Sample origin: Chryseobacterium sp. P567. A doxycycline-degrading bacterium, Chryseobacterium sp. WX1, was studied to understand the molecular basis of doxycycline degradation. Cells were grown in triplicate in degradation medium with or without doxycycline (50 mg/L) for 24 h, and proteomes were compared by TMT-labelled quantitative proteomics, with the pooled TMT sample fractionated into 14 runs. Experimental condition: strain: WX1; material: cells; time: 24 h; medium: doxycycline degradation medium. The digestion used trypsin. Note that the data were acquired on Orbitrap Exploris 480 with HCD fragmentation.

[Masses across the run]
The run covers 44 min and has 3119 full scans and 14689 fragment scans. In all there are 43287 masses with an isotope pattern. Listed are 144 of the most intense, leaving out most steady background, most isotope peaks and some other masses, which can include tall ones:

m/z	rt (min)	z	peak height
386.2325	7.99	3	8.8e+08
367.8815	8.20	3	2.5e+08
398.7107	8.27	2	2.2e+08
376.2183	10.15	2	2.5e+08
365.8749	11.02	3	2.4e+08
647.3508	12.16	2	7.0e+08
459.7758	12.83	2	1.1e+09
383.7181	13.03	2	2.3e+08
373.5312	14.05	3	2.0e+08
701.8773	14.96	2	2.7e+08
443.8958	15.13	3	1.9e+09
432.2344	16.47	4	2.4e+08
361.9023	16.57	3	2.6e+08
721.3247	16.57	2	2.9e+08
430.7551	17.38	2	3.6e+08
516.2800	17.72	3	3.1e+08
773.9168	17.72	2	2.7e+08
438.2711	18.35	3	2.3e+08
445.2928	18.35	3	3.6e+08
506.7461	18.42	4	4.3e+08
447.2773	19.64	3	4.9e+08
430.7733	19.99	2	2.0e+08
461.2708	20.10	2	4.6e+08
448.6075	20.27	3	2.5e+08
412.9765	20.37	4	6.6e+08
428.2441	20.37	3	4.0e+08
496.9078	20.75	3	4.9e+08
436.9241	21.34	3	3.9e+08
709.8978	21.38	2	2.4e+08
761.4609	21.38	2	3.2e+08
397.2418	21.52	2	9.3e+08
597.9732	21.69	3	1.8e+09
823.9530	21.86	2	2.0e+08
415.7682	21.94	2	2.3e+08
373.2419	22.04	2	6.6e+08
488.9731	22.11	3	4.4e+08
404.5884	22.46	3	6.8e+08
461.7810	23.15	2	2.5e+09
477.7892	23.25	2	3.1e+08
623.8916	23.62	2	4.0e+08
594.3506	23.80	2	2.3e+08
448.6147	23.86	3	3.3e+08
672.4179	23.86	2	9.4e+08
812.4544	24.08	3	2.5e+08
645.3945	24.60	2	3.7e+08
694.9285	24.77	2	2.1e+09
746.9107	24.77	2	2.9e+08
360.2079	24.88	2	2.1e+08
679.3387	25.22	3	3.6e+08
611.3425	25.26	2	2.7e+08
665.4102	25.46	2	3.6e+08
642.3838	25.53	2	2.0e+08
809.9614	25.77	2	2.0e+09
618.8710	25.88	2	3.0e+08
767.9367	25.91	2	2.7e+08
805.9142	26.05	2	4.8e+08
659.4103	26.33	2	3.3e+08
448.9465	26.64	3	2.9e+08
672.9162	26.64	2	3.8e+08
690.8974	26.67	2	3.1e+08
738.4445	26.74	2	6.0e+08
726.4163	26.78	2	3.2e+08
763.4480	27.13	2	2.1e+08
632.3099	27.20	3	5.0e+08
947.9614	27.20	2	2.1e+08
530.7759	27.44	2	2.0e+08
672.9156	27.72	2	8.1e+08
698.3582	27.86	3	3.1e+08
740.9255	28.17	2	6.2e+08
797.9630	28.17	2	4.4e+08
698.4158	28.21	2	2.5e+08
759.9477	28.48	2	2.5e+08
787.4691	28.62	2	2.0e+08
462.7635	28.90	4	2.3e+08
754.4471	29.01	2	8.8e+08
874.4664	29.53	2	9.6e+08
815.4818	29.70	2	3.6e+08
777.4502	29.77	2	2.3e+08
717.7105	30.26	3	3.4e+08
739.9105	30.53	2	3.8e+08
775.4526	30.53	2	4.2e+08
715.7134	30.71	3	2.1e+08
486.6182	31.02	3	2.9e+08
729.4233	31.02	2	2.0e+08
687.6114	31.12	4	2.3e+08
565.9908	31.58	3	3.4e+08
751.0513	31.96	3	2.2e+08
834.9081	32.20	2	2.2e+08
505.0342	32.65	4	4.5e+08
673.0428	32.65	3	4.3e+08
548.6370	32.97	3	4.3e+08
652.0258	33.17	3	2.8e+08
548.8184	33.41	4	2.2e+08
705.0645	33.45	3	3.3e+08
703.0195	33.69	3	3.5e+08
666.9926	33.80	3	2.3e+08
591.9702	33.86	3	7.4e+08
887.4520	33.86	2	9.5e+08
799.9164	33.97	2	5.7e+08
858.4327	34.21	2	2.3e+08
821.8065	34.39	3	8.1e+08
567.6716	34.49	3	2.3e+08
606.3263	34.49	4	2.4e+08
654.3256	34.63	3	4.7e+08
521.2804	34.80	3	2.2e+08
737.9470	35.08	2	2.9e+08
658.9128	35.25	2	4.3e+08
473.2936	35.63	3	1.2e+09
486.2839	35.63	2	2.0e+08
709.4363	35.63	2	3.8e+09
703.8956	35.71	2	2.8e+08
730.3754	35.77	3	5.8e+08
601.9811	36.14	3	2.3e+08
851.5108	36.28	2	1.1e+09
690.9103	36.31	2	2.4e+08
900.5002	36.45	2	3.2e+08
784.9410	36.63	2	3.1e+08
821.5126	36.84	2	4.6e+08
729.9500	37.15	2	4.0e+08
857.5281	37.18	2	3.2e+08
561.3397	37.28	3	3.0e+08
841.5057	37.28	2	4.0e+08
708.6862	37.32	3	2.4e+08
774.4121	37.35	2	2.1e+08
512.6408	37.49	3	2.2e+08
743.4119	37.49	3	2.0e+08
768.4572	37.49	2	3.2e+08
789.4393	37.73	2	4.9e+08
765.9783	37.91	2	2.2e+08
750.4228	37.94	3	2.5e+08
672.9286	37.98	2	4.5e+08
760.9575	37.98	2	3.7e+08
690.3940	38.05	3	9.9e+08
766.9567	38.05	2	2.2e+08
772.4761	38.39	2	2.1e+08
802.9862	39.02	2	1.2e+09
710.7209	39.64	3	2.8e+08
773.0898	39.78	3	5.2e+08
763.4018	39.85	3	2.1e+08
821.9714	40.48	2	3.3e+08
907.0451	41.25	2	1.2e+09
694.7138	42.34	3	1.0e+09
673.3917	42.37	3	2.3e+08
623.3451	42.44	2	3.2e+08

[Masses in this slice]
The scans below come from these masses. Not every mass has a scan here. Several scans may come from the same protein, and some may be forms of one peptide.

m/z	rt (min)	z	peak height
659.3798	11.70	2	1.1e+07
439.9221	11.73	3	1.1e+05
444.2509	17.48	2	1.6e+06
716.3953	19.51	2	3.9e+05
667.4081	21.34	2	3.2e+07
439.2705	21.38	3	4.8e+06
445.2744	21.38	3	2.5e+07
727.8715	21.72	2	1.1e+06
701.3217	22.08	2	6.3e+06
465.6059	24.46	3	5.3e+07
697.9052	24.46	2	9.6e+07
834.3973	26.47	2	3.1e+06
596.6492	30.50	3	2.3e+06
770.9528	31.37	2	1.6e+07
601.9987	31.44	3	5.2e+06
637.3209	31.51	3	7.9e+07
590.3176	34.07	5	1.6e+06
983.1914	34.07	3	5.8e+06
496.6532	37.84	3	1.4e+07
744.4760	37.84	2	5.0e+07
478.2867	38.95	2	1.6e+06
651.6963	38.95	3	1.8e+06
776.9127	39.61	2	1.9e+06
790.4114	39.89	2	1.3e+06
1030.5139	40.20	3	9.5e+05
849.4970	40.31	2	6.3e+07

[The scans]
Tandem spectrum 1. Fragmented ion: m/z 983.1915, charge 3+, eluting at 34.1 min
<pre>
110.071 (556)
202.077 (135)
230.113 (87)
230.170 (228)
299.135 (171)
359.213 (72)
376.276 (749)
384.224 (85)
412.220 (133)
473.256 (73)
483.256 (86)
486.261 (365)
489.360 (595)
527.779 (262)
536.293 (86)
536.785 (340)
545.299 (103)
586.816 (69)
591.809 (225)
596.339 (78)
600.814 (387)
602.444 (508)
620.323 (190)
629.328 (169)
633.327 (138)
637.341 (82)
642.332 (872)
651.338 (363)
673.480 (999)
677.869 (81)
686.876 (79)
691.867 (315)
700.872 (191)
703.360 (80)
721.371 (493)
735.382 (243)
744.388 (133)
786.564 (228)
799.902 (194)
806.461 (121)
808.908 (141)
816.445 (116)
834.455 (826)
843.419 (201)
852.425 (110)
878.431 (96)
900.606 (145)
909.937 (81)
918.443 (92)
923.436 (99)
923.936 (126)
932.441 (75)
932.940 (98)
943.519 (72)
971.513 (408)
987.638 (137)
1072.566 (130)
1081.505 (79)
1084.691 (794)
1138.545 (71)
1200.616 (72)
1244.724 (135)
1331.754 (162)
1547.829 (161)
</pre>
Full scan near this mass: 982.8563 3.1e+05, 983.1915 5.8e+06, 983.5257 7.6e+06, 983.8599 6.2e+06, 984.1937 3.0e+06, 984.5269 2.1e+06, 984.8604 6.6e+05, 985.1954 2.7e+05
Peak identities:
- y(4), 673.480
- b(9)-H2O^2, 642.332
- b(5), 834.455
- y(8), 1084.691
- y(1), 376.276
- y(2), 489.360
- H immonium, 110.071
- y(3), 602.444
- b(4), 721.371
- b(6), 971.513
- b(8)^2, 600.814
- b(6)^2, 486.261
- b(9)^2, 651.338
- b(7)^2, 536.785
- b(10)-H2O^2, 691.867
- b(7)-H2O^2, 527.779
- b(11)-H2O^2, 735.382
- cleaved tag, 230.170
- y(5), 786.564
- b(8)-H2O^2, 591.809
- b(13)-H2O^2, 843.419
- b(12)-H2O^2, 799.902
- b(10)^2, 700.872
- b(3), 620.323
- internal PSN, 299.135
- y(10), 1331.754
- y(12), 1547.829
- y(6), 900.606
- b(12)^2, 808.908
- y(7), 987.638
- y(9), 1244.724
- internal PSNI, 412.220
- b(11)^2, 744.388
- b(7), 1072.566
- b(14)-NH3^2, 923.936
- a(5), 806.461
- b(5)-H2O, 816.445
- b(13)^2, 852.425
- b(14)-H2O^2, 923.436
- b(14)^2 M+1, 932.940
- internal TQ, 230.113
- internal PSNIA, 483.256
- b(4)-H2O, 703.360
- b(17)^2, 1081.505
- internal PSNIAL, 596.339
- b(14)^2, 932.441
- b(2), 473.256
- a(6), 943.519
- b(1), 359.213
- b(8), 1200.616
Ranking:
* [+229.1629]-ENFTIHTQTVSESC[+57.0215]PSNIALIK[+229.1629] (prob. 99%)
Source protein: Diphosphomevalonate decarboxylase (EU348_03690, A0A411DIY6, Chryseobacterium indologenes)

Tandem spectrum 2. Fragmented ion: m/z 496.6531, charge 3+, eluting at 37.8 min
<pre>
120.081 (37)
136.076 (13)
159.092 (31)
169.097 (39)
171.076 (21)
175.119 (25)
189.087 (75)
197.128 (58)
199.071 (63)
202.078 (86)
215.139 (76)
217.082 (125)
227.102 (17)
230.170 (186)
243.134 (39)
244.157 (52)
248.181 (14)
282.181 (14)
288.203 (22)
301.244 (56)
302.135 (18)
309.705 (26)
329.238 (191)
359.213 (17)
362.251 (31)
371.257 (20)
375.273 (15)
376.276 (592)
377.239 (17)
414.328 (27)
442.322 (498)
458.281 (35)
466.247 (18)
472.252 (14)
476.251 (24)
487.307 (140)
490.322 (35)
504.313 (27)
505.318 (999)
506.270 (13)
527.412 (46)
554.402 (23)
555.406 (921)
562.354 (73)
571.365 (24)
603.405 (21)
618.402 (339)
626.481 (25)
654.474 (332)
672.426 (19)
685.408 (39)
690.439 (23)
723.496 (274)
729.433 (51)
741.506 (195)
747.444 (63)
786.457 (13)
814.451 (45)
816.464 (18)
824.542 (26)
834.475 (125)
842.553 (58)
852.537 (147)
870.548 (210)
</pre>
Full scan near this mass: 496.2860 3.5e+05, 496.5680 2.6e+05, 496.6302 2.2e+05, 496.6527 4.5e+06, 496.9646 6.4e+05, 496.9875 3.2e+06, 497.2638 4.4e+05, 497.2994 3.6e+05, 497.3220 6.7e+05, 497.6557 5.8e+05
Peak identities:
- y(2), 505.318
- b(3), 555.406
- y(1), 376.276
- b(2), 442.322
- y(3), 618.402
- b(4), 654.474
- b(5)-H2O, 723.496
- b(6), 870.548
- b(5), 741.506
- b(1), 329.238
- cleaved tag, 230.170
- b(6)-H2O, 852.537
- y(2)-H2O, 487.307
- internal SE, 217.082
- y(5), 834.475
- internal EI-CO, 215.139
- internal SE-CO, 189.087
- internal SE-H2O, 199.071
- y(4), 747.444
- a(6), 842.553
- a(1), 301.244
- y(2)-H2O^2, 244.157
- y(4)-H2O, 729.433
- a(3), 527.412
- internal EI, 243.134
- a(2), 414.328
- y(3)^2, 309.705
- a(4), 626.481
- y(5)-H2O, 816.464
Ranking:
* [+229.1629]-VILVSEIEK[+229.1629] (prob. 99%)
Source protein: UDP-glucose 6-dehydrogenase (EU348_17260, A0A411DR17, Chryseobacterium indologenes)

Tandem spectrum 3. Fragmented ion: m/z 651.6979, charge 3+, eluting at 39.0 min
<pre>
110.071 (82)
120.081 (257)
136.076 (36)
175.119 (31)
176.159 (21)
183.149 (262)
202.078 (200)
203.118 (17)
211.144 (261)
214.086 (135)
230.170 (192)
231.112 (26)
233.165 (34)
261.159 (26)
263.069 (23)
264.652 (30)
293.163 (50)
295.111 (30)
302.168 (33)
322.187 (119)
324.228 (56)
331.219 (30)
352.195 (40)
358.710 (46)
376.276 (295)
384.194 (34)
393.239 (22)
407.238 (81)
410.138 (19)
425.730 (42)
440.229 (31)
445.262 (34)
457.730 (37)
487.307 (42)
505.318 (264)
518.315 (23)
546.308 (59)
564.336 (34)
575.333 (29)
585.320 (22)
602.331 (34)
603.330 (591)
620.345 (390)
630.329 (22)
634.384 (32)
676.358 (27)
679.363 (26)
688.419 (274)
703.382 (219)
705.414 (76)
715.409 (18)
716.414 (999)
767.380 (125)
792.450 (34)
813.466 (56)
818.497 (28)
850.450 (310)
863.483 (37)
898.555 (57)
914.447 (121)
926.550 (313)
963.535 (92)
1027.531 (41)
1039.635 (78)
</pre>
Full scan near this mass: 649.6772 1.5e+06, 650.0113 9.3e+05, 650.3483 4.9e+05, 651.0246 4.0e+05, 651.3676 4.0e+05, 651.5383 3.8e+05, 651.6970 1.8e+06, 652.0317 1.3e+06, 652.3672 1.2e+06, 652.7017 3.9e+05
Peak identities:
- b(5), 716.414
- b(4), 603.330
- y(3), 620.345
- b(7), 926.550
- y(5)-CH4SO, 850.450
- y(1), 376.276
- a(5), 688.419
- y(2), 505.318
- internal IP-CO, 183.149
- internal IP, 211.144
- F immonium, 120.081
- y(4)-CH4SO, 703.382
- cleaved tag, 230.170
- y(4), 767.380
- y(5), 914.447
- y(6)-CH4SO, 963.535
- b(8), 1039.635
- b(3), 546.308
- a(7), 898.555
- b(6), 813.466
- internal IPI, 324.228
- y(5)-CH4SO^2, 425.730
- y(2)-H2O, 487.307
- y(6), 1027.531
- y(4)-CH4SO^2, 352.195
- y(5)^2, 457.730
- y(4)^2, 384.194
- b(2), 445.262
- y(3)-H2O, 602.331
- internal IF-CO, 233.165
- internal FM[+15.9949], 295.111
- b(1), 331.219
- a(4), 575.333
- internal IF, 261.159
- internal M[+15.9949]D, 263.069
- a(3), 518.315
- b(4)-H2O, 585.320
- internal FM[+15.9949]D, 410.138
Ranking:
* [+229.1629]-TNTGIPIIFM[+15.9949]DEK[+229.1629] (prob. 99%)
Source protein: UDP-glucose 6-dehydrogenase (EU348_17260, A0A411DR17, Chryseobacterium indologenes)

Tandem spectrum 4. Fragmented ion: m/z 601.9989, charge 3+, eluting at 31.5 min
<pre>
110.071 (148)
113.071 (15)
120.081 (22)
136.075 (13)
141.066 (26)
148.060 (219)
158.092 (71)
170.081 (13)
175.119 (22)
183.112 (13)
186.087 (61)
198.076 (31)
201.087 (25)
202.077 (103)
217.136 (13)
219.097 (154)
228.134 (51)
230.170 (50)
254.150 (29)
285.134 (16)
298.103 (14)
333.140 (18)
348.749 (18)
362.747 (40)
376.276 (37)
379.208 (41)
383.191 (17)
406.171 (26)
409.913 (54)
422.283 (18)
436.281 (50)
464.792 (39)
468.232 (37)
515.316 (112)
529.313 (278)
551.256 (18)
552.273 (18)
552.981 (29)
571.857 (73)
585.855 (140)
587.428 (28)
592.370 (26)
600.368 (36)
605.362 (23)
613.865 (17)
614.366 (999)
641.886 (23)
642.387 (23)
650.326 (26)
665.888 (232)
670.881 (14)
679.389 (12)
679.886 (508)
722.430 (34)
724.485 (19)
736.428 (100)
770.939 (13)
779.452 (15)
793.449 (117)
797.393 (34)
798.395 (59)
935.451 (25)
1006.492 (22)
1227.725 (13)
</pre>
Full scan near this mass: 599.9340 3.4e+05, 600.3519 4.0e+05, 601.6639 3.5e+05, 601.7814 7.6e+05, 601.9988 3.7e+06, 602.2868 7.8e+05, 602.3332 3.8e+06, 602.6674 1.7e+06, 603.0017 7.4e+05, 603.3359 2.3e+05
Peak identities:
- b(7)^2, 614.366
- b(8)^2, 679.886
- b(5)^2, 529.313
- y(1), 148.060
- y(2), 219.097
- H immonium, 110.071
- b(6)^2, 585.855
- b(10)^2, 793.449
- b(9)^2, 736.428
- internal NA-CO, 158.092
- internal NA, 186.087
- internal LN, 228.134
- cleaved tag, 230.170
- b(3)^2, 436.281
- b(2)^2, 362.747
- b(4)^2, 464.792
- b(1), 587.428
- y(2)-H2O, 201.087
- b(7)-H2O^2, 605.362
- F immonium, 120.081
- b(2), 724.485
- y(3), 333.140
- internal HF, 285.134
- b(8)-H2O^2, 670.881
- b(7), 1227.725
Ranking:
* [+229.1629]-K[+229.1629]HFGELGMLNAE (prob. 99%)
Source protein: Peptide methionine sulfoxide reductase MsrA (msrA, A0A411DSG7, Chryseobacterium indologenes)

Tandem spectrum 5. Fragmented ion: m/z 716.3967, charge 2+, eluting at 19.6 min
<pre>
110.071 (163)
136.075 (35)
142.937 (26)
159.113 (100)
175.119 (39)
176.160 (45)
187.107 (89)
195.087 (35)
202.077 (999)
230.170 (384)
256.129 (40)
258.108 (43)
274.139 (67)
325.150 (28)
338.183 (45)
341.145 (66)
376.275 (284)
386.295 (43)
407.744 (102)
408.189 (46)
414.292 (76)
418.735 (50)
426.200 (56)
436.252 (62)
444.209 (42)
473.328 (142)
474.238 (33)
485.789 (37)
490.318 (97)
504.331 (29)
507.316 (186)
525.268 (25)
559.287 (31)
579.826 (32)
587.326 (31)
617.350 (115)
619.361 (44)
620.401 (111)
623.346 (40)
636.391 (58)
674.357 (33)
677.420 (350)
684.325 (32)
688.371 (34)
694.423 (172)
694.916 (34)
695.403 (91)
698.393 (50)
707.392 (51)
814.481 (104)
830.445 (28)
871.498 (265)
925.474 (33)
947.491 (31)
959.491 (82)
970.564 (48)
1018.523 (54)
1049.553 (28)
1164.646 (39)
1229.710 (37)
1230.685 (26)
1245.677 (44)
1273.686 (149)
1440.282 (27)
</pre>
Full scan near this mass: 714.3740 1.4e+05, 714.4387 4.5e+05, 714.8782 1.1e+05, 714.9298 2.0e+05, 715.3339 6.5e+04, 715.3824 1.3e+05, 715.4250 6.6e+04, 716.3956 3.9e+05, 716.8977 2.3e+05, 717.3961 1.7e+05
Peak identities:
- cleaved tag, 230.170
- y(4), 677.420
- y(1), 376.275
- y(6), 871.498
- y(2), 507.316
- H immonium, 110.071
- y(3), 620.401
- y(5), 814.481
- a(2), 159.113
- b(2), 187.107
- b(3), 274.139
- y(6)^2, 436.252
- precursor-H2O^2, 707.392
- y(7), 970.564
- y(10), 1245.677
- b(5)-H2O, 444.209
- y(10)^2, 623.346
- b(3)-H2O, 256.129
- y(7)^2, 485.789
- b(10), 925.474
- y(9)^2, 579.826
Ranking:
* SVSSTVGHGLMK[+229.1629] (prob. 99%)
Source protein: Diphosphomevalonate decarboxylase (EU348_03690, A0A411DIY6, Chryseobacterium indologenes)

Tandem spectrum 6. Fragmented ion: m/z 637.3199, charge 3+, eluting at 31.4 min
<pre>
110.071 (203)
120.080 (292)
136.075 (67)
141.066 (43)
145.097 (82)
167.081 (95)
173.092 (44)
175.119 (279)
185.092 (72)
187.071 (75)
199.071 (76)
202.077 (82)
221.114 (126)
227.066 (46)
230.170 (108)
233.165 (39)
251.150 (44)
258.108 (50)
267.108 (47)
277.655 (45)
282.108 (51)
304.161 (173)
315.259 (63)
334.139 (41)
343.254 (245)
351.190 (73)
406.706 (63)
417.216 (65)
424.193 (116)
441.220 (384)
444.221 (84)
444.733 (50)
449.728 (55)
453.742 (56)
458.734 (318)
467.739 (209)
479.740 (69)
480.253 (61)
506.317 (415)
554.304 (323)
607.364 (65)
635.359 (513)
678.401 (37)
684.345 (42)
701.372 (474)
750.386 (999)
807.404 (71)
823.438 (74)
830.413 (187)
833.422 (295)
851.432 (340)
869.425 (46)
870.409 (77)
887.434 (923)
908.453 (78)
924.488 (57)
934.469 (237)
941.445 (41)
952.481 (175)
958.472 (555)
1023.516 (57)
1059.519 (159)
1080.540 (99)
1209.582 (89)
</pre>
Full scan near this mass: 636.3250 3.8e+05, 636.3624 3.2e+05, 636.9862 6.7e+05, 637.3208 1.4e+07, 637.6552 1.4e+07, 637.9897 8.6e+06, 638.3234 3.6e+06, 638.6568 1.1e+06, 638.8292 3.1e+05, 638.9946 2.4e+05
Peak identities:
- b(4), 750.386
- y(7), 887.434
- y(8), 958.472
- b(3), 635.359
- y(5), 701.372
- b(2), 506.317
- y(3), 441.220
- b(5), 851.432
- y(4), 554.304
- b(5)-H2O, 833.422
- F immonium, 120.080
- y(1), 175.119
- b(1), 343.254
- b(6)-H2O, 934.469
- H immonium, 110.071
- y(6), 830.413
- b(6), 952.481
- y(2), 304.161
- y(9), 1059.519
- y(3)^2, 221.114
- y(3)-NH3, 424.193
- cleaved tag, 230.170
- b(8), 1080.540
- b(9), 1209.582
- y(7)^2, 444.221
- internal TA-CO, 145.097
- y(7)-NH3, 870.409
- internal GE, 187.071
- a(5), 823.438
- y(5)^2, 351.190
- y(8)^2, 479.740
- Y immonium, 136.075
- a(3), 607.364
- a(1), 315.259
- y(6)-H2O^2, 406.706
- a(6), 924.488
- b(7), 1023.516
- internal AGE, 258.108
- internal HE, 267.108
- y(7)-H2O, 869.425
- y(4)^2, 277.655
- internal LH, 251.150
- internal TA, 173.092
- y(5)-NH3, 684.345
- internal GEF, 334.139
- y(8)-NH3, 941.445
Ranking:
* [+229.1629]-LYEDTTAGEFLHER (prob. 99%)
Source protein: Isopenicillin N synthase family oxygenase (EU348_13825, A0A411DPB5, Chryseobacterium indologenes)

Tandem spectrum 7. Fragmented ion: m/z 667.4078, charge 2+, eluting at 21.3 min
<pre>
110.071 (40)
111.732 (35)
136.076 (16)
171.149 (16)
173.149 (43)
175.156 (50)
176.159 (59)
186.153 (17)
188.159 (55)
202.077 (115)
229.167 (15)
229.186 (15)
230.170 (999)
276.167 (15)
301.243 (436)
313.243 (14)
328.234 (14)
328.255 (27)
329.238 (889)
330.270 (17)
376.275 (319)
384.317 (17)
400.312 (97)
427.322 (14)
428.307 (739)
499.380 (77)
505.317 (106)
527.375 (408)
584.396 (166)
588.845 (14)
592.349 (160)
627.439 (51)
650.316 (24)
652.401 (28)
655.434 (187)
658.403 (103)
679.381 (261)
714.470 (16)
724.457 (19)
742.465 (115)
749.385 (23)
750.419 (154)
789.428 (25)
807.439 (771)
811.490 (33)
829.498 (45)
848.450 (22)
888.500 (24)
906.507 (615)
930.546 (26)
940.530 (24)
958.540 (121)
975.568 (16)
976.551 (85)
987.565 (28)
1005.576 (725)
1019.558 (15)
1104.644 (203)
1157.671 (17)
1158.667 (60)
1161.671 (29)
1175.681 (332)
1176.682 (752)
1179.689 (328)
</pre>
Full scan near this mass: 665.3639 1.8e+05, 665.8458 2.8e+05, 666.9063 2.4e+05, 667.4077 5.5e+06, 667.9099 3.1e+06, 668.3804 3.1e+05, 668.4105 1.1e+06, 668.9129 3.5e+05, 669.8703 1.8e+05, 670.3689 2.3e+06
Peak identities:
- cleaved tag, 230.170
- b(1), 329.238
- y(6), 807.439
- b(2), 428.307
- y(8), 1005.576
- y(7), 906.507
- a(1), 301.243
- b(3), 527.375
- y(1), 376.275
- y(4), 679.381
- b(5), 655.434
- b(4), 584.396
- y(3), 592.349
- y(5), 750.419
- b(8), 958.540
- b(6), 742.465
- y(2), 505.317
- precursor-H2O^2, 658.403
- a(2), 400.312
- a(3), 499.380
- a(5), 627.439
- b(7), 829.498
- b(7)-H2O, 811.490
- y(8)-H2O, 987.565
- a(8), 930.546
- y(6)-H2O, 789.428
- b(8)-H2O, 940.530
- y(7)-H2O, 888.500
- b(6)-H2O, 724.457
- a(6), 714.470
Ranking:
* [+229.1629]-VVVGASSEK[+229.1629] (prob. 99%)
Source protein: a variant or close relative of UDP-glucose 6-dehydrogenase (EU348_17260, A0A411DR17, Chryseobacterium indologenes)

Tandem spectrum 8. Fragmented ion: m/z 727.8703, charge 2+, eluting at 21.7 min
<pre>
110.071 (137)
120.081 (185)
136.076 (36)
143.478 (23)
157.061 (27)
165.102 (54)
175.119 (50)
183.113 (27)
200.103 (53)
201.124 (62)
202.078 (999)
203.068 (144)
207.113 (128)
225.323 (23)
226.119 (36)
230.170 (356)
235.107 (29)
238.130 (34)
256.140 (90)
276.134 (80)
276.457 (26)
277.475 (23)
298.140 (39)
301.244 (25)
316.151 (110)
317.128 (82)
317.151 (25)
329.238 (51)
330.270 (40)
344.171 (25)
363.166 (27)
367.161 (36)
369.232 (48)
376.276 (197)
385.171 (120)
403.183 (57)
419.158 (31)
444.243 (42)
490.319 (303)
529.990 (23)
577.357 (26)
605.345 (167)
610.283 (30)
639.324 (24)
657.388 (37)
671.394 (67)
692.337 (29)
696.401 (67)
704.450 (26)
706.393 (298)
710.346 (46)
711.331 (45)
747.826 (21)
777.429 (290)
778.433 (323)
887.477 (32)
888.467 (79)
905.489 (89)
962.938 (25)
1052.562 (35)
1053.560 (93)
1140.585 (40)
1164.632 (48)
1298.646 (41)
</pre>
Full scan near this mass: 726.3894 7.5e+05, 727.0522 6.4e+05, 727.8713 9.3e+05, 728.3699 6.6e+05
Peak identities:
- cleaved tag, 230.170
- y(2), 490.319
- y(4), 706.393
- y(5), 777.429
- y(1), 376.276
- F immonium, 120.081
- y(3), 605.345
- b(2), 203.068
- b(4)-H2O, 385.171
- b(3), 316.151
- y(6), 905.489
- y(6)-NH3, 888.467
- b(4), 403.183
- y(6)-H2O^2, 444.243
- b(3)-H2O, 298.140
- y(7), 1052.562
- y(6)-H2O, 887.477
- internal SFQ, 363.166
Ranking:
* SDLSFQATDNK[+229.1629] (prob. 99%)
Source protein: Tetratricopeptide repeat protein (EU348_19200, A0A411DS80, Chryseobacterium indologenes)

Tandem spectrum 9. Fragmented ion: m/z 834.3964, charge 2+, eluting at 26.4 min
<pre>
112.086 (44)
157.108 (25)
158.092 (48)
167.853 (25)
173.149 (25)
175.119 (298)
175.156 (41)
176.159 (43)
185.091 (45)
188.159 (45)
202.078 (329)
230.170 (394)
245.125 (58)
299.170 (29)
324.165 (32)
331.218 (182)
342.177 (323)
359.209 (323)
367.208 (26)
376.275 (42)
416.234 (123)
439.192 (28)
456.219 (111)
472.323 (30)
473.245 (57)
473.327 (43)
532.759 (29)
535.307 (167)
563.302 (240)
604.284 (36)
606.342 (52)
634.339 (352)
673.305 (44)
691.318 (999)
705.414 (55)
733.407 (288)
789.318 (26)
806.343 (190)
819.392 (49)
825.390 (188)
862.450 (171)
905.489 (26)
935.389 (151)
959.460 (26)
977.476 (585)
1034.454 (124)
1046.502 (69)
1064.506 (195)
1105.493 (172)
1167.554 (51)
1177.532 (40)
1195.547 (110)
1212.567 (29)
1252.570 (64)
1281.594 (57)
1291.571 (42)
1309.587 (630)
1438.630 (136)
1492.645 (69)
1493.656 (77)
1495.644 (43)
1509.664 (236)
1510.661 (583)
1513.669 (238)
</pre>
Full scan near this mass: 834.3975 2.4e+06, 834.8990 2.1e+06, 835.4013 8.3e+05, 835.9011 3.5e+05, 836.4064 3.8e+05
Peak identities:
- y(6), 691.318
- b(10), 1309.587
- b(7), 977.476
- cleaved tag, 230.170
- b(4), 634.339
- y(3)-NH3, 342.177
- b(1), 359.209
- y(1), 175.119
- b(5), 733.407
- b(3), 563.302
- b(8), 1064.506
- y(7), 806.343
- precursor-H2O^2, 825.390
- a(1), 331.218
- y(10), 1105.493
- b(6), 862.450
- a(3), 535.307
- y(8), 935.389
- y(9), 1034.454
- b(2), 416.234
- y(4)-NH3, 456.219
- b(9), 1195.547
- b(8)-H2O, 1046.502
- y(11), 1252.570
- y(2)-NH3, 245.125
- y(4), 473.245
- a(10), 1281.594
- a(5), 705.414
- a(4), 606.342
- a(9), 1167.554
- y(1)-NH3, 158.092
- internal PS, 185.091
- y(6)-H2O, 673.305
- R-NH3 immonium, 112.086
- b(10)-H2O, 1291.571
- b(9)-H2O, 1177.532
- y(5), 604.284
- b(7)-H2O, 959.460
- y(7)-NH3, 789.318
- y(1)-H2O, 157.108
Ranking:
* [+229.1629]-EGFAVEDSMNPSR (prob. 99%)
Source protein: UDP-glucose 6-dehydrogenase (EU348_17260, A0A411DR17, Chryseobacterium indologenes)

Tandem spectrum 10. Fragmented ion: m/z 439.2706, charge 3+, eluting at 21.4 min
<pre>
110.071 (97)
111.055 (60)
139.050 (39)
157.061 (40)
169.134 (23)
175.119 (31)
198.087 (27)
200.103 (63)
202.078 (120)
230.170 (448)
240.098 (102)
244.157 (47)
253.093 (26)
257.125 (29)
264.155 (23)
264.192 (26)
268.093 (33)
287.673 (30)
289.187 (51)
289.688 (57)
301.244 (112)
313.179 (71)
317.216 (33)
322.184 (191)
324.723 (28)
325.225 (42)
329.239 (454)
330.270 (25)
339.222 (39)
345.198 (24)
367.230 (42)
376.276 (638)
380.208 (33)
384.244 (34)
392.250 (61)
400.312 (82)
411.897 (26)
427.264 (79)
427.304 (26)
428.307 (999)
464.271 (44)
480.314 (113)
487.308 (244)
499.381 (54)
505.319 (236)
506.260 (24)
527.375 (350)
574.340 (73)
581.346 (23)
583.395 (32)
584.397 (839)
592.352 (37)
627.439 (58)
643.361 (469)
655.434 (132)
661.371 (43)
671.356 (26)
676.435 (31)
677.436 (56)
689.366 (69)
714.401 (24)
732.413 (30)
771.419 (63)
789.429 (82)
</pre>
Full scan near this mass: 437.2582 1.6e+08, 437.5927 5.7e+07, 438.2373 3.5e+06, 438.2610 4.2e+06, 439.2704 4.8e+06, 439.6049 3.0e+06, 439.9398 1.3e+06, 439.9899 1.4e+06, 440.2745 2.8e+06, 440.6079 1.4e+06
Peak identities:
- b(2), 428.307
- b(4), 584.397
- y(1), 376.276
- y(4)-H2O, 643.361
- b(1), 329.239
- cleaved tag, 230.170
- b(3), 527.375
- y(2)-H2O, 487.308
- y(2), 505.319
- y(4)-H2O^2, 322.184
- b(5), 655.434
- a(1), 301.244
- y(6), 789.429
- a(2), 400.312
- y(3)-H2O, 574.340
- y(6)-H2O, 771.419
- a(5), 627.439
- a(3), 499.381
- y(2)-H2O^2, 244.157
- y(4), 661.371
- internal S[-18.0106]S, 157.061
- internal S[-18.0106]S-H2O, 139.050
- y(3), 592.352
- y(3)-H2O^2, 287.673
- y(5), 732.413
- internal GAS[-18.0106], 198.087
- y(5)-H2O, 714.401
Ranking:
* [+229.1629]-VVVGAS[-18.0106]SEK[+229.1629] (prob. 45%)
* [+229.1629]-VVVGASS[-18.0106]EK[+229.1629] (prob. 45%)
Source protein: a variant or close relative of UDP-glucose 6-dehydrogenase (EU348_17260, A0A411DR17, Chryseobacterium indologenes)

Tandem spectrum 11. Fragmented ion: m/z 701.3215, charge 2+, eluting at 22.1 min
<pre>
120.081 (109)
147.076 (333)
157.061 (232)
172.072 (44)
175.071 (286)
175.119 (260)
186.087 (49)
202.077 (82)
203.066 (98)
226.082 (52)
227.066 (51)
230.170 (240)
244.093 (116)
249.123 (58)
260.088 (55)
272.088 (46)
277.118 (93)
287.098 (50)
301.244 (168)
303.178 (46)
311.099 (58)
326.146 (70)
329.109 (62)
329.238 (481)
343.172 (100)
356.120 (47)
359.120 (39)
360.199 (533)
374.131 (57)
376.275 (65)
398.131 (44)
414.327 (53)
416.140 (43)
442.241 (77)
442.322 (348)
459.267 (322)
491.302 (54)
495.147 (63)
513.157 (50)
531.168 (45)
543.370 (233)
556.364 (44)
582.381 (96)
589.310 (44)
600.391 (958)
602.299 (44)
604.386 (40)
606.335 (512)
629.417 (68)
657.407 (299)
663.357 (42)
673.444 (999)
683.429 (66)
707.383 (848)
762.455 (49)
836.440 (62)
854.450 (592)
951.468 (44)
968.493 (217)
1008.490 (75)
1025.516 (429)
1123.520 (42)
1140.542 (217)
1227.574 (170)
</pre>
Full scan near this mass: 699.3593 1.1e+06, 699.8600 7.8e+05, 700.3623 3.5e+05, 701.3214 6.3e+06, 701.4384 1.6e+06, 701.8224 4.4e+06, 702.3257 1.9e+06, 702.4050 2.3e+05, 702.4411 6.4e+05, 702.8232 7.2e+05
Peak identities:
- y(6), 707.383
- y(7), 854.450
- y(3), 360.199
- y(5), 606.335
- y(9), 1025.516
- a(2), 147.076
- y(4), 459.267
- b(2), 175.071
- y(1), 175.119
- b(2)-H2O, 157.061
- y(10), 1140.542
- y(8), 968.493
- y(11), 1227.574
- b(3)-H2O, 244.093
- F immonium, 120.081
- y(3)-NH3, 343.172
- internal SD, 203.066
- y(4)-NH3, 442.241
- y(9)-NH3, 1008.490
- y(7)-H2O, 836.440
- internal FT, 249.123
- internal SDGN, 374.131
- internal SDG, 260.088
- internal DGN, 287.098
- internal GQ, 186.087
- y(2), 303.178
- b(6)-NH3, 531.168
- y(8)-NH3, 951.468
- y(5)-NH3, 589.310
- internal GN, 172.072
- b(5)-H2O, 416.140
- y(10)-NH3, 1123.520
- b(4)-H2O, 359.120
Ranking:
* SSSDGNFTFVGQR (prob. 99%)
Source protein: T9SS type A sorting domain-containing protein (EU348_13510, A0A411DP44, Chryseobacterium indologenes)

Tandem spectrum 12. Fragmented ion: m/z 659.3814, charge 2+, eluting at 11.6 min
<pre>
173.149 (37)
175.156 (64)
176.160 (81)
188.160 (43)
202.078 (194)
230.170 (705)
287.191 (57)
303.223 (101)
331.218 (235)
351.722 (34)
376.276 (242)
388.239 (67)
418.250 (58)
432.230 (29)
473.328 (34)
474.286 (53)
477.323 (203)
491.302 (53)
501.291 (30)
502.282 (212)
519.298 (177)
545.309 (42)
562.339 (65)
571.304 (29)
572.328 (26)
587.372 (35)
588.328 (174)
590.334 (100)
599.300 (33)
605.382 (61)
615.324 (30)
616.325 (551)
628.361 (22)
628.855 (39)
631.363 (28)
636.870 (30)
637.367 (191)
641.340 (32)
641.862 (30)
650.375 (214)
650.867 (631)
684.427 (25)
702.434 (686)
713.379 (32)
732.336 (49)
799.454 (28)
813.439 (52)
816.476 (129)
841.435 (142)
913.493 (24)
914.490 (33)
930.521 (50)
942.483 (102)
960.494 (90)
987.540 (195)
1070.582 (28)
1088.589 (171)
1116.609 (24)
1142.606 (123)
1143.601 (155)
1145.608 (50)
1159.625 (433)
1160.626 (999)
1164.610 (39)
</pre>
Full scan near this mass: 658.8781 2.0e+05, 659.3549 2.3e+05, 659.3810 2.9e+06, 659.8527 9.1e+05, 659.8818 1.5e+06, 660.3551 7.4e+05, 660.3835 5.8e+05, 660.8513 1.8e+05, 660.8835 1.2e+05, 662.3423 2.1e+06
Peak identities:
- cleaved tag, 230.170
- y(4), 702.434
- precursor-NH3^2, 650.867
- b(4), 616.325
- y(1), 376.276
- b(1), 331.218
- precursor-H2O^2, 650.375
- b(3), 502.282
- y(2), 477.323
- y(7), 987.540
- a(4), 588.328
- b(6), 841.435
- y(5), 816.476
- b(7), 942.483
- a(1), 303.223
- b(2), 388.239
- y(3), 605.382
- a(3), 474.286
- a(6), 813.439
- y(6), 930.521
- y(3)-H2O, 587.372
- y(4)^2, 351.722
- a(7), 914.490
- b(4)-NH3, 599.300
- b(5), 713.379
- y(5)-NH3, 799.454
- y(4)-H2O, 684.427
- y(6)-NH3, 913.493
Ranking:
* [+229.1629]-TGNNPQTK[+229.1629] (prob. 99%)
Source protein: Deoxyguanosinetriphosphate triphosphohydrolase (EU348_08215, A0A411DU02, Chryseobacterium indologenes)

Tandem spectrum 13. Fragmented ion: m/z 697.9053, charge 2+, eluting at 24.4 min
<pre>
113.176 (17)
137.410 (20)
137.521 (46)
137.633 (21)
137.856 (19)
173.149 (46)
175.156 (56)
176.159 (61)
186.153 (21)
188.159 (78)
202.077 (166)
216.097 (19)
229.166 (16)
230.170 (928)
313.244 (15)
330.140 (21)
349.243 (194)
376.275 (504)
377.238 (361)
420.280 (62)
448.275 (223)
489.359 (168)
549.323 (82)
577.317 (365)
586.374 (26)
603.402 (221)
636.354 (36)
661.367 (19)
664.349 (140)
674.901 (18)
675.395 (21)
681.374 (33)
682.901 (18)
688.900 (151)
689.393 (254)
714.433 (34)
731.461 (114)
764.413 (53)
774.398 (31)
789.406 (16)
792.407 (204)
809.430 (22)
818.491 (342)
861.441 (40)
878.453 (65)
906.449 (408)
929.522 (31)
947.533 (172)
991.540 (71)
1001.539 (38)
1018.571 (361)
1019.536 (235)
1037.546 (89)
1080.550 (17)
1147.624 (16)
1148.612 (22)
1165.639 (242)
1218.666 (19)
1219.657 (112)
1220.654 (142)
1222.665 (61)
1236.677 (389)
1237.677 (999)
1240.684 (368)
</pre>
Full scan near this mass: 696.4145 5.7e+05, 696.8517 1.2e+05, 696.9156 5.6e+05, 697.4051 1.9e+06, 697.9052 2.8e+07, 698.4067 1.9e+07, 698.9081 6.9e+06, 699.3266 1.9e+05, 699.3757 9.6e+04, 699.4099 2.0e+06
Peak identities:
- cleaved tag, 230.170
- y(1), 376.275
- b(6), 906.449
- b(3), 577.317
- y(7), 1018.571
- b(1), 377.238
- y(5), 818.491
- precursor-NH3^2, 689.393
- b(7), 1019.536
- b(2), 448.275
- y(3), 603.402
- b(5), 792.407
- a(1), 349.243
- y(6), 947.533
- y(2), 489.359
- precursor-H2O^2, 688.900
- b(4), 664.349
- y(4), 731.461
- a(3), 549.323
- a(7), 991.540
- a(6), 878.453
- a(2), 420.280
- a(5), 764.413
- a(4), 636.354
- y(4)-NH3, 714.433
- y(6)-H2O, 929.522
- b(5)-H2O, 774.398
- y(3)-NH3, 586.374
- internal SQN, 330.140
- internal SQ, 216.097
Ranking:
* [+229.1629]-FAESQNIK[+229.1629] (prob. 99%)
Source protein: Uncharacterized protein (EG352_20545, A0A1Z3VX24, Chryseobacterium indologenes)

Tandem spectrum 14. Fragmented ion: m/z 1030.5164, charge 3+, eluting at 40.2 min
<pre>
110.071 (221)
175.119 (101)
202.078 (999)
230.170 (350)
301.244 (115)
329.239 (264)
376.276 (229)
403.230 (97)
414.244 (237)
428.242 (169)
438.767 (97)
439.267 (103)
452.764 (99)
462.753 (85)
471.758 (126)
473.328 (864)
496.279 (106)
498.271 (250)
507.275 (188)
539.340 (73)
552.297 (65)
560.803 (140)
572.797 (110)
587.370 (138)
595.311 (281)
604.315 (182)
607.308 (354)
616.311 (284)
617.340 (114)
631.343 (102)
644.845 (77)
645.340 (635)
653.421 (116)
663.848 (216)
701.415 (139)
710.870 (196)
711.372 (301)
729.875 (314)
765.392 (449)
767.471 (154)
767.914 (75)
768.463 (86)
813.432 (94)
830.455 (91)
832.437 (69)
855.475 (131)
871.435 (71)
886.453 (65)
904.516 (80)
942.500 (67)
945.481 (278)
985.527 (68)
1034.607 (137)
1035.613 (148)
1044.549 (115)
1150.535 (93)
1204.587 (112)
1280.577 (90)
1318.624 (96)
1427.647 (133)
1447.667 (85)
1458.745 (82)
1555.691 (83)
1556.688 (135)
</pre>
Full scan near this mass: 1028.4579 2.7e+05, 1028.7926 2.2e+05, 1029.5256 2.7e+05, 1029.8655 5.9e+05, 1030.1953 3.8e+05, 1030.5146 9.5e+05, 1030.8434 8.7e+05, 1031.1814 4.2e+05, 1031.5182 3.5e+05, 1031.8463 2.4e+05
Peak identities:
- y(2), 473.328
- b(3), 645.340
- b(12)^2, 765.392
- b(9)-H2O^2, 607.308
- cleaved tag, 230.170
- b(11)^2, 729.875
- b(9)^2, 616.311
- y(6), 945.481
- b(7)-H2O^2, 498.271
- y(1), 376.276
- H immonium, 110.071
- b(10)-H2O^2, 663.848
- b(7)^2, 507.275
- b(5)^2, 428.242
- y(4), 701.415
- y(3), 587.370
- b(5), 855.475
- b(6)^2, 471.758
- y(7), 1044.549
- a(3), 617.340
- y(8), 1204.587
- b(8)^2, 572.797
- y(9), 1318.624
- y(5)-NH3, 813.432
- y(5), 830.455
- b(6)-H2O^2, 462.753
- y(10), 1447.667
- b(11), 1458.745
- b(6), 942.500
- b(14)^2, 886.453
Ranking:
* [+229.1629]-FMHPISAMSLNALENC[+57.0215]VDENNPK[+229.1629] (prob. 99%)
Source protein: Isopenicillin N synthase family oxygenase (EU348_13825, A0A411DPB5, Chryseobacterium indologenes)

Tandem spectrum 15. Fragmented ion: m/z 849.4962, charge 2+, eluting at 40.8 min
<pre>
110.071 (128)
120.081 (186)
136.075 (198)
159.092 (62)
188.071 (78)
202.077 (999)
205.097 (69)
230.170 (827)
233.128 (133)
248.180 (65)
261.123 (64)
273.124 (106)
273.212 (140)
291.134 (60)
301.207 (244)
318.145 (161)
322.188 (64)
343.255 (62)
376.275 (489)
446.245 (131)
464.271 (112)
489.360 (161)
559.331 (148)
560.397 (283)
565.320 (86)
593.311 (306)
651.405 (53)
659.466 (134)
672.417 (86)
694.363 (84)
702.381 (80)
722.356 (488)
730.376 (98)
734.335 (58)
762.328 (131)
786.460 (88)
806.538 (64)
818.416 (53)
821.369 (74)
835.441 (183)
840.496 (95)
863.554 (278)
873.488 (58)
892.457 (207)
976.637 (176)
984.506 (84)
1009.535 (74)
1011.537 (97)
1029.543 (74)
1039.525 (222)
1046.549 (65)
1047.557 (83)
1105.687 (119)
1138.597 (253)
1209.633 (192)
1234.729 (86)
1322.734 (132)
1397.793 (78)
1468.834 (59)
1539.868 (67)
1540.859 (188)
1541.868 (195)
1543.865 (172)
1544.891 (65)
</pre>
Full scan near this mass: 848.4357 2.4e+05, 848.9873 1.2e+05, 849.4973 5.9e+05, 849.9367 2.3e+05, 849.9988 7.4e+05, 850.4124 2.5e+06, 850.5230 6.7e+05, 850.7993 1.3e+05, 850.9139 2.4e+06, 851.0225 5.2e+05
Peak identities:
- cleaved tag, 230.170
- y(1), 376.275
- b(4), 722.356
- b(3), 593.311
- y(3), 560.397
- y(6), 863.554
- b(8), 1138.597
- b(1), 301.207
- b(7), 1039.525
- b(6), 892.457
- Y immonium, 136.075
- b(9), 1209.633
- F immonium, 120.081
- b(5), 835.441
- y(7), 976.637
- y(2), 489.360
- a(1), 273.212
- y(4), 659.466
- b(10), 1322.734
- y(8), 1105.687
- b(2), 464.271
- a(7), 1011.537
- precursor-H2O^2, 840.496
- a(3), 565.320
- y(9), 1234.729
- a(4), 694.363
- y(10), 1397.793
- internal GF, 205.097
- y(5), 806.538
Ranking:
* [+229.1629]-AYEEIGFVALK[+229.1629] (prob. 99%)
Source protein: Isopenicillin N synthase family oxygenase (EU348_13825, A0A411DPB5, Chryseobacterium indologenes)

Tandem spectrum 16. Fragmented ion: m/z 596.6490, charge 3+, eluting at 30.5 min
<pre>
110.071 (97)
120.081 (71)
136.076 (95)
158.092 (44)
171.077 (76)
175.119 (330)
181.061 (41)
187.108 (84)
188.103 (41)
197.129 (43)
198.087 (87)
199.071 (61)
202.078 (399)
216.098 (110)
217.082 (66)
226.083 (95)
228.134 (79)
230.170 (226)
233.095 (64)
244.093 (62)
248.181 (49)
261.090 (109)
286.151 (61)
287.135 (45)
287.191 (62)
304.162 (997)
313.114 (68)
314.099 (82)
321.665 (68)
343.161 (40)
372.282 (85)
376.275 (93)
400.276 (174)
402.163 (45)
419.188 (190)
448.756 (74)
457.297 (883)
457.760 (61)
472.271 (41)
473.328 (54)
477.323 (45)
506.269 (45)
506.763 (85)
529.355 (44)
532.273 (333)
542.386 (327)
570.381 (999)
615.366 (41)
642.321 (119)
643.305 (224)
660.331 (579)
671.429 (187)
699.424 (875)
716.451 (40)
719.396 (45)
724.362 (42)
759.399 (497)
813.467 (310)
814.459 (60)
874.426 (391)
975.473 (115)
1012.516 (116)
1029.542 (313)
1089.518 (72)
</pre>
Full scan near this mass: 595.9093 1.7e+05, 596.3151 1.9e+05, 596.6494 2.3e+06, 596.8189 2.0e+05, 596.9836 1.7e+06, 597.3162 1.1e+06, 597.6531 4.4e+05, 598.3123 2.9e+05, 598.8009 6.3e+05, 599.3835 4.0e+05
Peak identities:
- b(4), 570.381
- y(2), 304.162
- b(3), 457.297
- b(5), 699.424
- y(5), 660.331
- y(6), 759.399
- y(7), 874.426
- y(4), 532.273
- y(1), 175.119
- a(4), 542.386
- b(8), 1029.542
- b(6), 813.467
- cleaved tag, 230.170
- y(5)-NH3, 643.305
- y(3), 419.188
- a(5), 671.429
- b(2), 400.276
- y(5)-H2O, 642.321
- b(8)-NH3, 1012.516
- y(8), 975.473
- internal NT, 216.098
- internal EN-H2O, 226.083
- internal NT-H2O, 198.087
- a(2), 372.282
- internal VQ, 228.134
- y(9), 1089.518
- y(5)-H2O^2, 321.665
- internal TD, 217.082
- internal EN, 244.093
- b(1), 287.191
- y(2)-H2O, 286.151
- internal TD-H2O, 199.071
- y(2)-NH3, 287.135
- y(3)-NH3, 402.163
- y(1)-NH3, 158.092
- internal NT-CO, 188.103
- internal DVQ, 343.161
Ranking:
* [+229.1629]-GLGLENTDVQLDER (prob. 99%)
Source protein: Dihydrolipoyl dehydrogenase (lpdA, A0A411DM11, Chryseobacterium indologenes)

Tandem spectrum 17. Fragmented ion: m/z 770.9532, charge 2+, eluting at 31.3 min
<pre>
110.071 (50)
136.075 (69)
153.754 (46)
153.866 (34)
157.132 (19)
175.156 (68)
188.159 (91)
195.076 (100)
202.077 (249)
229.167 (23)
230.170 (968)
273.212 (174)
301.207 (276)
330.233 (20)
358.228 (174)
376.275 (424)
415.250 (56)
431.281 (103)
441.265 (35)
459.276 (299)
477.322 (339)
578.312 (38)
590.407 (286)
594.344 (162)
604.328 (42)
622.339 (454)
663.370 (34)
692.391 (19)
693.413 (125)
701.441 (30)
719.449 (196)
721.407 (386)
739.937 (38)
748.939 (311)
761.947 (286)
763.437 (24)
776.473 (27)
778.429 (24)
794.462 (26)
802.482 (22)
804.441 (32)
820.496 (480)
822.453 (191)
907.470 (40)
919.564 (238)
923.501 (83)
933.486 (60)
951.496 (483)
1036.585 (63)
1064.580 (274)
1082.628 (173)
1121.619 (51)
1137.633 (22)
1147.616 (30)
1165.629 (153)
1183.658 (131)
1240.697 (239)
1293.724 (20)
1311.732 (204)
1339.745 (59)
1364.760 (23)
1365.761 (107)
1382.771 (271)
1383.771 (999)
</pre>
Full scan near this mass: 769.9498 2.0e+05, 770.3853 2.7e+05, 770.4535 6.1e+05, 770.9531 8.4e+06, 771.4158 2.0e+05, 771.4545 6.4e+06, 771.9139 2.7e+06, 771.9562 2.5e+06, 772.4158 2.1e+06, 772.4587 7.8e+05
Peak identities:
- cleaved tag, 230.170
- b(7), 951.496
- y(5), 820.496
- b(4), 622.339
- y(1), 376.275
- b(5), 721.407
- y(2), 477.322
- b(3), 459.276
- y(3), 590.407
- precursor-H2O^2, 761.947
- b(1), 301.207
- b(8), 1064.580
- y(9), 1240.697
- y(6), 919.564
- y(4), 719.449
- b(6), 822.453
- b(2), 358.228
- a(1), 273.212
- y(7), 1082.628
- a(4), 594.344
- b(9), 1165.629
- a(5), 693.413
- a(3), 431.281
- a(7), 923.501
- Y immonium, 136.075
- a(8), 1036.585
- b(7)-H2O, 933.486
- b(4)-H2O, 604.328
- b(3)-H2O, 441.265
- b(6)-H2O, 804.441
- b(9)-H2O, 1147.616
- y(4)-H2O, 701.441
- a(6), 794.462
- y(5)-H2O, 802.482
- a(9), 1137.633
- a(2), 330.233
Ranking:
* [+229.1629]-AGTYVTELTK[+229.1629] (prob. 99%)
Source protein: Peptide methionine sulfoxide reductase MsrA (msrA, A0A411DSG7, Chryseobacterium indologenes)

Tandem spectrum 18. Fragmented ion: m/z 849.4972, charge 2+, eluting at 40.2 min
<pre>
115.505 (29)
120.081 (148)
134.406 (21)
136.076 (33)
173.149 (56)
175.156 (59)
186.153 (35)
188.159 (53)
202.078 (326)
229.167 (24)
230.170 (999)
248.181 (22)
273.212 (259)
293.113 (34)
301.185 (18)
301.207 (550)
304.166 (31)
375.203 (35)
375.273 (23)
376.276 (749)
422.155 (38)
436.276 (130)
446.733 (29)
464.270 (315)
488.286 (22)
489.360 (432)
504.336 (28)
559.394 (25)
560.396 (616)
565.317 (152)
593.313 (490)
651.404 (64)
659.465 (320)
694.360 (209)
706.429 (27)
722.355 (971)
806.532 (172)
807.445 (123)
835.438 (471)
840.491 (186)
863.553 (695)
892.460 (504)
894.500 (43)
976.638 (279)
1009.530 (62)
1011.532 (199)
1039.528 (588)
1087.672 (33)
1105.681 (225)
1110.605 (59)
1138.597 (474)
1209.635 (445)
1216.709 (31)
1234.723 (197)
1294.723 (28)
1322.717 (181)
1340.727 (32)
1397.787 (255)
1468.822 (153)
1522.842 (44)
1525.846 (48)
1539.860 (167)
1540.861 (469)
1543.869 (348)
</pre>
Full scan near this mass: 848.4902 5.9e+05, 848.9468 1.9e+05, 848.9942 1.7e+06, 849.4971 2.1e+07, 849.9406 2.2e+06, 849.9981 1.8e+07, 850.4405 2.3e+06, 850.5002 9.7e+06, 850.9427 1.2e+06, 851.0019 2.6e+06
The same precursor as scan 15. Recurring here: scan 15's y(3), y(4), y(5), y(6), y(7), y(8), y(9) and y(10).
Peak identities:
- cleaved tag, 230.170
- b(4), 722.355
- y(1), 376.276
- y(6), 863.553
- y(3), 560.396
- b(7), 1039.528
- b(1), 301.207
- b(6), 892.460
- b(3), 593.313
- b(8), 1138.597
- b(5), 835.438
- b(9), 1209.635
- y(2), 489.360
- y(4), 659.465
- b(2), 464.270
- y(7), 976.638
- a(1), 273.212
- y(10), 1397.787
- y(8), 1105.681
- a(4), 694.360
- a(7), 1011.532
- y(9), 1234.723
- precursor-H2O^2, 840.491
- b(10), 1322.717
- y(5), 806.532
- a(3), 565.317
- F immonium, 120.081
- a(2), 436.276
- a(5), 807.445
- a(8), 1110.605
- internal YEE, 422.155
- internal GFVA, 375.203
- internal YE, 293.113
- y(8)-H2O, 1087.672
- Y immonium, 136.076
- y(9)-H2O, 1216.709
- internal GFV, 304.166
- a(10), 1294.723
Ranking:
* [+229.1629]-AYEEIGFVALK[+229.1629] (prob. 99%)
Source protein: Isopenicillin N synthase family oxygenase (EU348_13825, A0A411DPB5, Chryseobacterium indologenes)

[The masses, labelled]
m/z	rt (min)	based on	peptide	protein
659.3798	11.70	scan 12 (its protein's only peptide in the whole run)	[+229.1629]-TGNNPQTK[+229.1629]	Deoxyguanosinetriphosphate triphosphohydrolase (A0A411DU02) (rests on one peptide)
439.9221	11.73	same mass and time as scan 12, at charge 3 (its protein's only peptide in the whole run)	[+229.1629]-TGNNPQTK[+229.1629]	Deoxyguanosinetriphosphate triphosphohydrolase (A0A411DU02) (rests on one peptide)
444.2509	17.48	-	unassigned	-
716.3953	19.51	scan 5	SVSSTVGHGLMK[+229.1629]	Diphosphomevalonate decarboxylase (A0A411DIY6)
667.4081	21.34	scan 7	[+229.1629]-VVVGASSEK[+229.1629]	a variant or close relative of UDP-glucose 6-dehydrogenase (A0A411DR17)
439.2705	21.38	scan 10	[+229.1629]-VVVGAS[-18.0106]SEK[+229.1629] (site uncertain)	a variant or close relative of UDP-glucose 6-dehydrogenase (A0A411DR17)
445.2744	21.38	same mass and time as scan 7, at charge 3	[+229.1629]-VVVGASSEK[+229.1629]	a variant or close relative of UDP-glucose 6-dehydrogenase (A0A411DR17)
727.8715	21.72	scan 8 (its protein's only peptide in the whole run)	SDLSFQATDNK[+229.1629]	Tetratricopeptide repeat protein (A0A411DS80) (rests on one peptide)
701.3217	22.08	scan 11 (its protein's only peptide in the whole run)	SSSDGNFTFVGQR	T9SS type A sorting domain-containing protein (A0A411DP44) (rests on one peptide)
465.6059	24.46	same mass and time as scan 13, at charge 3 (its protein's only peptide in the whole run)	[+229.1629]-FAESQNIK[+229.1629]	Uncharacterized protein (A0A1Z3VX24) (rests on one peptide)
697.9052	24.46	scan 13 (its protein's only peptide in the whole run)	[+229.1629]-FAESQNIK[+229.1629]	Uncharacterized protein (A0A1Z3VX24) (rests on one peptide)
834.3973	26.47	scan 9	[+229.1629]-EGFAVEDSMNPSR	UDP-glucose 6-dehydrogenase (A0A411DR17)
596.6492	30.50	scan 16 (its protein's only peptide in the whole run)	[+229.1629]-GLGLENTDVQLDER	lpdA (rests on one peptide)
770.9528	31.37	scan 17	[+229.1629]-AGTYVTELTK[+229.1629]	msrA
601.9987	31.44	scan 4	[+229.1629]-K[+229.1629]HFGELGMLNAE	msrA
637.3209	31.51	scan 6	[+229.1629]-LYEDTTAGEFLHER	Isopenicillin N synthase family oxygenase (A0A411DPB5)
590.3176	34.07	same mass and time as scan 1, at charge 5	[+229.1629]-ENFTIHTQTVSESC[+57.0215]PSNIALIK[+229.1629]	Diphosphomevalonate decarboxylase (A0A411DIY6)
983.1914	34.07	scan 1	[+229.1629]-ENFTIHTQTVSESC[+57.0215]PSNIALIK[+229.1629]	Diphosphomevalonate decarboxylase (A0A411DIY6)
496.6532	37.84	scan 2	[+229.1629]-VILVSEIEK[+229.1629]	UDP-glucose 6-dehydrogenase (A0A411DR17)
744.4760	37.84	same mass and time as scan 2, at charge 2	[+229.1629]-VILVSEIEK[+229.1629]	UDP-glucose 6-dehydrogenase (A0A411DR17)
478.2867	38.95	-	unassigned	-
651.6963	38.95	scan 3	[+229.1629]-TNTGIPIIFM[+15.9949]DEK[+229.1629]	UDP-glucose 6-dehydrogenase (A0A411DR17)
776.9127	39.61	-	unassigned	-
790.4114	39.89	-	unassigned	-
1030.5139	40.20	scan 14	[+229.1629]-FMHPISAMSLNALENC[+57.0215]VDENNPK[+229.1629]	Isopenicillin N synthase family oxygenase (A0A411DPB5)
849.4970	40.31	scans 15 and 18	[+229.1629]-AYEEIGFVALK[+229.1629]	Isopenicillin N synthase family oxygenase (A0A411DPB5)

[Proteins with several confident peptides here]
- Scans 1 and 5: 2 peptides of Diphosphomevalonate decarboxylase (EU348_03690, A0A411DIY6, Chryseobacterium indologenes). These scans cover residues 10-31 and 216-227 of its 352 residues.
- Scans 2, 3, 7, 9 and 10: 4 peptides of UDP-glucose 6-dehydrogenase (EU348_17260, A0A411DR17, Chryseobacterium indologenes) or of its close relatives.
- Scans 4 and 17: 2 peptides of Peptide methionine sulfoxide reductase MsrA (msrA, A0A411DSG7, Chryseobacterium indologenes). These scans cover residues 127-136 and 173-184 of its 184 residues.
- Scans 6, 14, 15 and 18: 3 peptides of Isopenicillin N synthase family oxygenase (EU348_13825, A0A411DPB5, Chryseobacterium indologenes). These scans cover residues 30-40 and 271-307 of its 316 residues.